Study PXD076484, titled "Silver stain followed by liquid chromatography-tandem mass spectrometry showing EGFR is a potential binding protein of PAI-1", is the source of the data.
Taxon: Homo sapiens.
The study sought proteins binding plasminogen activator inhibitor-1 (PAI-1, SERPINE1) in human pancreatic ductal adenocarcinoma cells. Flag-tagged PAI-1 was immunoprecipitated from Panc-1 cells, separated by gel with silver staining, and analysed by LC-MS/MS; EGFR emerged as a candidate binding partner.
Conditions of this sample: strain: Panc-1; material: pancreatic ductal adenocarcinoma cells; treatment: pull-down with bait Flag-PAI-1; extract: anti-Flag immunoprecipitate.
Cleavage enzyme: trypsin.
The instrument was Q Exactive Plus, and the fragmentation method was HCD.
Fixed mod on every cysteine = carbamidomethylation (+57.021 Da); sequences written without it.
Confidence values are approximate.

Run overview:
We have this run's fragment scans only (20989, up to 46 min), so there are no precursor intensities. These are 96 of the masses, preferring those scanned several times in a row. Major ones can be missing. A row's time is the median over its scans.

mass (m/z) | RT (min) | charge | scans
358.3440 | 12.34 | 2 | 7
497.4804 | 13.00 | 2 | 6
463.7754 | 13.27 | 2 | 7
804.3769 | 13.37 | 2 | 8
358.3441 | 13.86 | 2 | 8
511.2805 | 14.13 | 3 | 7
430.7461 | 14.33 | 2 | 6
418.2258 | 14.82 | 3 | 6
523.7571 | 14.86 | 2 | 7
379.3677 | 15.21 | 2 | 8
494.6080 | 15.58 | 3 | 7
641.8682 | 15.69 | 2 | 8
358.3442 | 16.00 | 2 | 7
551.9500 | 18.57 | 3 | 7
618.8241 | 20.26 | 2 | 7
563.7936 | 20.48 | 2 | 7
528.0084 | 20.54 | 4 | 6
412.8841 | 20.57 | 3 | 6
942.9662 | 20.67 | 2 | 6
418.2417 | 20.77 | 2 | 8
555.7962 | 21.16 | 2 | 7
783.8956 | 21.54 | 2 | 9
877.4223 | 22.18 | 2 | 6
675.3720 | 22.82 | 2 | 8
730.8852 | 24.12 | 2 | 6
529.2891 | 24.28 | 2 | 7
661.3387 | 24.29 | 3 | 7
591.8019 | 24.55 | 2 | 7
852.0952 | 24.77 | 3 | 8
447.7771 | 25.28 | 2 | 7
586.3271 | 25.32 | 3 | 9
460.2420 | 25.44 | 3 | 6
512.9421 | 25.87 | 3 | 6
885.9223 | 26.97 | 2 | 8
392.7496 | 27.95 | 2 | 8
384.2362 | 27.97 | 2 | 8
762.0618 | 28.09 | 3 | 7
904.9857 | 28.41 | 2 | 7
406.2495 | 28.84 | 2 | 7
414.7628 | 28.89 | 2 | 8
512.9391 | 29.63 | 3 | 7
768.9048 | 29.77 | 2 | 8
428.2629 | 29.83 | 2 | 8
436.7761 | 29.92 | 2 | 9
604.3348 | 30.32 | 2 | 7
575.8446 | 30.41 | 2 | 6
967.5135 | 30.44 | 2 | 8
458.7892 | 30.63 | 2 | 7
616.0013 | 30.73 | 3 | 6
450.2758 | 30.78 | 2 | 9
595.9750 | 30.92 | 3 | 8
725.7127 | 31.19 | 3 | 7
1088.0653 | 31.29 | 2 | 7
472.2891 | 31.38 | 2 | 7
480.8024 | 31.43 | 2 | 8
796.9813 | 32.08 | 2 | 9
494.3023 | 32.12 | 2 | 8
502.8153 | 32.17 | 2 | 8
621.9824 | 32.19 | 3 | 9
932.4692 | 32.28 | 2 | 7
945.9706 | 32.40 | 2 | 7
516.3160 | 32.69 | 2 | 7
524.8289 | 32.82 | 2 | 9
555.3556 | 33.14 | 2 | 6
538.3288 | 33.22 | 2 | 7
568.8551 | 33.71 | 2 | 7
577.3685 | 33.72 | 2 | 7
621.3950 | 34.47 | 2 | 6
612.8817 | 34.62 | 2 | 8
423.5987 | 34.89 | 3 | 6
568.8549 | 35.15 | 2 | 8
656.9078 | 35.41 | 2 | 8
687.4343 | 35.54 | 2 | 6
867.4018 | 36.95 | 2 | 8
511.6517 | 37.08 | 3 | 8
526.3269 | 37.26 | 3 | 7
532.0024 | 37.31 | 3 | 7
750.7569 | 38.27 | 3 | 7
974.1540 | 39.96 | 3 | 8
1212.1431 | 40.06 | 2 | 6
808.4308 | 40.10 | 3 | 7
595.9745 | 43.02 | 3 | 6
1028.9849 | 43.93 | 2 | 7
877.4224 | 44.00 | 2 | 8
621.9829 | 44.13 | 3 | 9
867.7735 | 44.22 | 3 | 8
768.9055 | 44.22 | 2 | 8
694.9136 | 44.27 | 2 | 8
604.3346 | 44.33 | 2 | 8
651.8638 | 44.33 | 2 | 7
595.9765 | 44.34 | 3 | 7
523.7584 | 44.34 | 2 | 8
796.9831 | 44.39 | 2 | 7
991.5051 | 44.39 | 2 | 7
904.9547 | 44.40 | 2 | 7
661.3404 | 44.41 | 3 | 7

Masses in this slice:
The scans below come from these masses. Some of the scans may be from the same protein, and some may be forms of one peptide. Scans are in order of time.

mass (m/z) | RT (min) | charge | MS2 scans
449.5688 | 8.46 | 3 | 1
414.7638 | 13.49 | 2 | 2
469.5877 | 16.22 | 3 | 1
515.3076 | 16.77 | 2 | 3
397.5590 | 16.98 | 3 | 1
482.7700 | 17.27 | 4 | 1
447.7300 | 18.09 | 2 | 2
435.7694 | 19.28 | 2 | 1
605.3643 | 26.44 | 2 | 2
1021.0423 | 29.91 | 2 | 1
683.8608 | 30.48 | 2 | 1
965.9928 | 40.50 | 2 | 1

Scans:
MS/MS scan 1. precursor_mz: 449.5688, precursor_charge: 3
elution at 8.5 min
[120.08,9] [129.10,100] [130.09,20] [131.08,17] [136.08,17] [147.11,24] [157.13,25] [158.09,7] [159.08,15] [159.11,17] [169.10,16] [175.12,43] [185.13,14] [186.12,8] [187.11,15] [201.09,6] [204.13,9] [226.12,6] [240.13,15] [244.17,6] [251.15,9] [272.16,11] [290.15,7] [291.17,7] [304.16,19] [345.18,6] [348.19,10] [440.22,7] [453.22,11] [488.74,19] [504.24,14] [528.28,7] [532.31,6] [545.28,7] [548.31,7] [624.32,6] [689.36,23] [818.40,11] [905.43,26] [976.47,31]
Call: VSAIASEGKAEER (99%)
Fragment ions:
internal-SA-CO: 131.08
internal-AI-CO: 157.13
y1-NH3: 158.09
internal-SA: 159.08
a2: 159.11
b2-H2O: 169.10
y1: 175.12
internal-AI: 185.13
internal-GK: 186.12
b2: 187.11
internal-AE: 201.09
b3-H2O: 240.13
internal-SAI: 272.16
y2: 304.16
y6(2+): 345.18
y8(2+): 453.22
y9(2+): 488.74
y4: 504.24
y10(2+): 545.28
y12(2+): 624.32
y6: 689.36
y7: 818.40
y8: 905.43
y9: 976.47

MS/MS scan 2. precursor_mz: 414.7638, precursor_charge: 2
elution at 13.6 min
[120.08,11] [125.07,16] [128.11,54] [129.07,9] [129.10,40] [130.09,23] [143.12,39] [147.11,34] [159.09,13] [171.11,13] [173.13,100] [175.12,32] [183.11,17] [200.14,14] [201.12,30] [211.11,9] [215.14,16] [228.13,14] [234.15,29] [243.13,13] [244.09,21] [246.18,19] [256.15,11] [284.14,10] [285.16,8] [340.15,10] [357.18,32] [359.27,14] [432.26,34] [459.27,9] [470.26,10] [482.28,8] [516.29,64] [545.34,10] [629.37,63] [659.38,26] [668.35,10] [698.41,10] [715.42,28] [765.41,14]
Call: LNELLVK (99%)
Fragment ions:
y1-H2O: 129.10
y1-NH3: 130.09
y1: 147.11
a2: 200.14
b2-NH3: 211.11
b2: 228.13
y2: 246.18
b3-NH3: 340.15
b3: 357.18
y3: 359.27
b4: 470.26
y6-NH3: 698.41
Likely also present: GLNISAVR, 2+, precursor 415.25. Ions: b2 171.11, y1 175.12, b3 285.16, y4 432.26, y5 545.34, y6 659.38

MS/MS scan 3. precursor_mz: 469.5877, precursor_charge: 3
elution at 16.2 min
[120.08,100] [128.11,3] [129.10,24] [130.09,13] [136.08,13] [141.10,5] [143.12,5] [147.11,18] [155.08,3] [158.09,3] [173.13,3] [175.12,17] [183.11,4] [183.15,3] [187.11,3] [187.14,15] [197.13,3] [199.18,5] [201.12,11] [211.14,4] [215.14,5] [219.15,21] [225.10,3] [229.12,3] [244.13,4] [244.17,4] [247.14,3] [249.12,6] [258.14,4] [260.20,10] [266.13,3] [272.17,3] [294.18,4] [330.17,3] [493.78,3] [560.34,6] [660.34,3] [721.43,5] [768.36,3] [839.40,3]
Call: FVSSHQGFSGILK (99%)
Fragment ions:
immonium F: 120.08
y1-H2O: 129.10
y1-NH3: 130.09
y1: 147.11
internal-VS: 187.11
y3(2+): 187.14
a2: 219.15
internal-SH: 225.10
b2: 247.14
internal-SGI: 258.14
y2: 260.20
internal-HQ: 266.13
y9(2+): 493.78
y7: 721.43

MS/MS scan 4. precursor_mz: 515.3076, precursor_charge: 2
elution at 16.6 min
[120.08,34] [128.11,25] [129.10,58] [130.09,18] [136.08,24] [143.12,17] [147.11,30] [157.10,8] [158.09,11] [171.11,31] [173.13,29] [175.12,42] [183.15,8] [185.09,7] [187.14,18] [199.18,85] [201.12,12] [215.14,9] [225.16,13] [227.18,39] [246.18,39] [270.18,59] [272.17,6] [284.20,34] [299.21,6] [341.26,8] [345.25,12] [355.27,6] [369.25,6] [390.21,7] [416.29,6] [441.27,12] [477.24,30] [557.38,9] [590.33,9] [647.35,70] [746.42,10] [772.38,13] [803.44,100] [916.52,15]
Call: ILGVGISTGGR (99%)
Fragment ions:
internal-GV-CO: 129.10
internal-LG-CO: 143.12
internal-GV: 157.10
y1-NH3: 158.09
internal-LG: 171.11
internal-IS-CO: 173.13
y1: 175.12
a2: 199.18
internal-IS: 201.12
b2: 227.18
internal-LGV: 270.18
b3: 284.20
y4: 390.21
y5: 477.24
y6: 590.33
y7: 647.35
y8: 746.42
y9: 803.44
y10: 916.52

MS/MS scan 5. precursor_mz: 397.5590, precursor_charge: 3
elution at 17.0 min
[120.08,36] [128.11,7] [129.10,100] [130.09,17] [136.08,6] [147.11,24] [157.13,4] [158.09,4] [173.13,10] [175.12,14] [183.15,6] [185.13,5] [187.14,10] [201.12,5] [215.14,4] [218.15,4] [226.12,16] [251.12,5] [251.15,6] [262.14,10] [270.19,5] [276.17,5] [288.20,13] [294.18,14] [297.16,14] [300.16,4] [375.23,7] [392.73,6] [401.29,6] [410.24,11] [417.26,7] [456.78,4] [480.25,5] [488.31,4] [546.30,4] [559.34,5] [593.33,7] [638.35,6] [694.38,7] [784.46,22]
Call: MFKPQALLDK (99%)
Fragment ions:
immonium F: 120.08
y1-H2O: 129.10
y1-NH3: 130.09
y1: 147.11
a2: 251.12
y2: 262.14
internal-PQA: 297.16
y3: 375.23
y7(2+): 392.73
internal-PQAL: 410.24
y8(2+): 456.78
y4: 488.31
y5: 559.34
internal-PQALLD: 638.35
y7: 784.46

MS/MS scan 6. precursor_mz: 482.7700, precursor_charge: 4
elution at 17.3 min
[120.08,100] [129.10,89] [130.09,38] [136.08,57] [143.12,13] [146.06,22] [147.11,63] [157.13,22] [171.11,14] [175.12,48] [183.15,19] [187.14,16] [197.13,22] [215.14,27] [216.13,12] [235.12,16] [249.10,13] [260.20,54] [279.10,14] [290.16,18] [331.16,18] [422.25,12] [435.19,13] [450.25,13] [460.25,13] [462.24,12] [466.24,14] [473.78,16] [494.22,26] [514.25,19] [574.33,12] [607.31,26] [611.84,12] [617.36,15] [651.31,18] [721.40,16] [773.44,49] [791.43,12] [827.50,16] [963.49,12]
Call: SKDYIVALQHPVTTDIK (99%)
Fragment ions:
y1-H2O: 129.10
y1-NH3: 130.09
immonium Y: 136.08
y1: 147.11
b2: 216.13
y2: 260.20
b3: 331.16
internal-ALQH: 450.25
internal-PVTTD: 514.25
b5: 607.31
y11(2+): 611.84
y7: 773.44

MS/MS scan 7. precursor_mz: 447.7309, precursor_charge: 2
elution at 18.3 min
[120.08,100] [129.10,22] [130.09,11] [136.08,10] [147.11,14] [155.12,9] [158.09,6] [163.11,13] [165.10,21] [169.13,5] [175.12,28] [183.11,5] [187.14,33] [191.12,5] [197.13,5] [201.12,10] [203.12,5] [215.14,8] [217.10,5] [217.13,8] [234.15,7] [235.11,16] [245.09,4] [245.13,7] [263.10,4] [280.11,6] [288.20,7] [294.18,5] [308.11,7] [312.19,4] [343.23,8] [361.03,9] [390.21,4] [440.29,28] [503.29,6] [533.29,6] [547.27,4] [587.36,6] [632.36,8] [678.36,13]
Call: FCFPPVK (95%)
Fragment ions:
immonium F: 120.08
y1-H2O: 129.10
y1-NH3: 130.09
y1: 147.11
a2: 280.11
y5(2+): 294.18
b2: 308.11
y3: 343.23
y4: 440.29
y5: 587.36

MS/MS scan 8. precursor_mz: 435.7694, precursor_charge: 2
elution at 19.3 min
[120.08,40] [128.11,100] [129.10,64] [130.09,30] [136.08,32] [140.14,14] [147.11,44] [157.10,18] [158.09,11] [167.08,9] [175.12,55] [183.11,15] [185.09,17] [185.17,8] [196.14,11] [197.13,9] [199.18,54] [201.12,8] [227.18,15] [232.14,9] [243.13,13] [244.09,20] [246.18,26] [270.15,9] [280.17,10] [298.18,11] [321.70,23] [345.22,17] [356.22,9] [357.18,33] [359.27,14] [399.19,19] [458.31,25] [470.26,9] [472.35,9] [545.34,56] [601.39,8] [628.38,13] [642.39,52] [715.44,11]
Relative to scan 2, the neutral mass is about 42.01 Da heavier. Recurring here: that scan's y1, y2 and y3. Moved by the same mass: scan 2's b2 to 270.15, b3 to 399.19.
Call: (ac)-LNELLVK (90%)
Fragment ions:
a1: 128.11
y1-H2O: 129.10
y1-NH3: 130.09
y1: 147.11
y2: 246.18
b2: 270.15
internal-ELL: 356.22
internal-NEL: 357.18
y3: 359.27
b3: 399.19
internal-NELL: 470.26
y4: 472.35
y5: 601.39
y6: 715.44

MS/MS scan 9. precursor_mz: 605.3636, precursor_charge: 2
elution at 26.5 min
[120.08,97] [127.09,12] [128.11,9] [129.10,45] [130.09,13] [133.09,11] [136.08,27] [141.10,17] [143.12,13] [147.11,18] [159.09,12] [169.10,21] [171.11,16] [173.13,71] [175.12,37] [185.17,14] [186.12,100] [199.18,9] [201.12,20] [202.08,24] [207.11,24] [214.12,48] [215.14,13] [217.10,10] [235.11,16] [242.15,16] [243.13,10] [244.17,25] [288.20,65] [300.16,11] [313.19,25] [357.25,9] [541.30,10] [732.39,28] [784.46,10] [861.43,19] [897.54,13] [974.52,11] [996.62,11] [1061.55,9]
Call: NVVLDALQLPK (99%)
Fragment ions:
y1-H2O: 129.10
y1-NH3: 130.09
y1: 147.11
a2: 186.12
b2: 214.12
y2: 244.17
b3: 313.19
y3: 357.25
b5: 541.30
y7: 784.46
y8: 897.54
y9: 996.62
Likely also present: FSLETEVDLR, 2+, precursor 604.81. Ions: y1 175.12, b2 235.11, y2 288.20, y6 732.39, y7 861.43, y8 974.52, y9 1061.55

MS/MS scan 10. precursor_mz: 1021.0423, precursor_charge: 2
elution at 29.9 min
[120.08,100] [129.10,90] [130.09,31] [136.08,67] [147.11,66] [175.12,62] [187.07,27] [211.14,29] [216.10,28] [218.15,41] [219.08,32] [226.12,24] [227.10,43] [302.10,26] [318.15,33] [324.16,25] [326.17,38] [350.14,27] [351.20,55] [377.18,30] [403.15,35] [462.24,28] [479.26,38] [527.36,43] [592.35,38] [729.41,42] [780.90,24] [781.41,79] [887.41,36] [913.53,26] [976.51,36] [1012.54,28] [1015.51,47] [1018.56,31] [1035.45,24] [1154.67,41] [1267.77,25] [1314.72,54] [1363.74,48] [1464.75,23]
Call: DADTQDKILQALHLQFGK (99%)
Fragment ions:
immonium F: 120.08
y1-H2O: 129.10
y1-NH3: 130.09
y1: 147.11
b2: 187.07
b3: 302.10
y3: 351.20
b4: 403.15
y4-NH3: 462.24
y4: 479.26
y5: 592.35
y6: 729.41
b8: 887.41
y8: 913.53
p-NH3(2+): 1012.54
y10: 1154.67
y11: 1267.77

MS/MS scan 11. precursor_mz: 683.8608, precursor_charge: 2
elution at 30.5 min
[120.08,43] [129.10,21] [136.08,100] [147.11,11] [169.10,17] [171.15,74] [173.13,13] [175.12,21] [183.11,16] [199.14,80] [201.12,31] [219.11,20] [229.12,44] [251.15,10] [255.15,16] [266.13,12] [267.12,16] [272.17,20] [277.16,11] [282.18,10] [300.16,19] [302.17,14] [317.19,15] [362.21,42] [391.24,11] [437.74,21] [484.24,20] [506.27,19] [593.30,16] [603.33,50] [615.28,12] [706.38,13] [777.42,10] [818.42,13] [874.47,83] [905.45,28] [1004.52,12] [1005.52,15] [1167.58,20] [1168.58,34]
Call: VVYMPALSDMLK (99%)
Fragment ions:
y1-H2O: 129.10
immonium Y: 136.08
y1: 147.11
internal-PA: 169.10
a2: 171.15
internal-LS-CO: 173.13
internal-LS-H2O: 183.11
b2: 199.14
internal-LS: 201.12
internal-PAL: 282.18
b3: 362.21
y3: 391.24
y8(2+): 437.74
internal-PALSD: 484.24
y5: 593.30
internal-PALSDM: 615.28
y6: 706.38
y7: 777.42
y8: 874.47
y9: 1005.52
y10: 1168.58

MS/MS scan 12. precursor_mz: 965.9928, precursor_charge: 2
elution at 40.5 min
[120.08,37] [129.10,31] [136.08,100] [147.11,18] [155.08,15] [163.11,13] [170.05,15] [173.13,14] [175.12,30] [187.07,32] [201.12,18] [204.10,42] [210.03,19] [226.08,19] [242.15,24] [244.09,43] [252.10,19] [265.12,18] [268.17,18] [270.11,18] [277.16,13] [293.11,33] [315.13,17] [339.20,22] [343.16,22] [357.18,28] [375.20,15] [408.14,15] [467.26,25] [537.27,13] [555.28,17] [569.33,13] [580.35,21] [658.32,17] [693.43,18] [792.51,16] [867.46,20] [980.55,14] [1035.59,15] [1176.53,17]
Call: ASEPGLAQLLVDQIYENA (60%)
Fragment ions:
immonium Y: 136.08
y2-NH3: 187.07
y2: 204.10
internal-GLA: 242.15
internal-PGL: 268.17
b3-H2O: 270.11
y3-H2O: 315.13
internal-PGLA: 339.20
internal-VDQ: 343.16
internal-DQI: 357.18
internal-PGLAQ: 467.26
b6-H2O: 537.27
b6: 555.28
internal-PGLAQL: 580.35
b9: 867.46
b10: 980.55

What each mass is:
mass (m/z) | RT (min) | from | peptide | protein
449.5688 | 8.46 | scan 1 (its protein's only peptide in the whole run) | VSAIASEGKAEER | NELFB (rests on one peptide)
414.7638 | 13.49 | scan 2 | LNELLVK | TRAP1
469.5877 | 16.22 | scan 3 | FVSSHQGFSGILK | PUS7
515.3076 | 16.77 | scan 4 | ILGVGISTGGR | GNE
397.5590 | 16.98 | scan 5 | MFKPQALLDK | FERMT2
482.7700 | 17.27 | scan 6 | SKDYIVALQHPVTTDIK | GNE
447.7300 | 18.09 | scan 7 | FCFPPVK | GNE
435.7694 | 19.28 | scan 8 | (ac)-LNELLVK | TRAP1
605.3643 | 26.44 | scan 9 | NVVLDALQLPK | FBXL18
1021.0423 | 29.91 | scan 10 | DADTQDKILQALHLQFGK | GNE
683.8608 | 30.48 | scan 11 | VVYMPALSDMLK | FBXL18
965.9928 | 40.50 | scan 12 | ASEPGLAQLLVDQIYENA (uncertain) | TRAP1, if the peptide is right

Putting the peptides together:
- Scans 4, 6, 7 and 10: 4 peptides of Bifunctional UDP-N-acetylglucosamine 2-epimerase/N-acetylmannosamine kinase (GNE, Q9Y223). These scans cover residues 211-227, 336-353, 387-393 and 467-477 of its 722 residues.
- Scans 9 and 11: 2 peptides of F-box/LRR-repeat protein 18 (FBXL18, Q96ME1). These scans cover residues 289-299 and 574-585 of its 718 residues.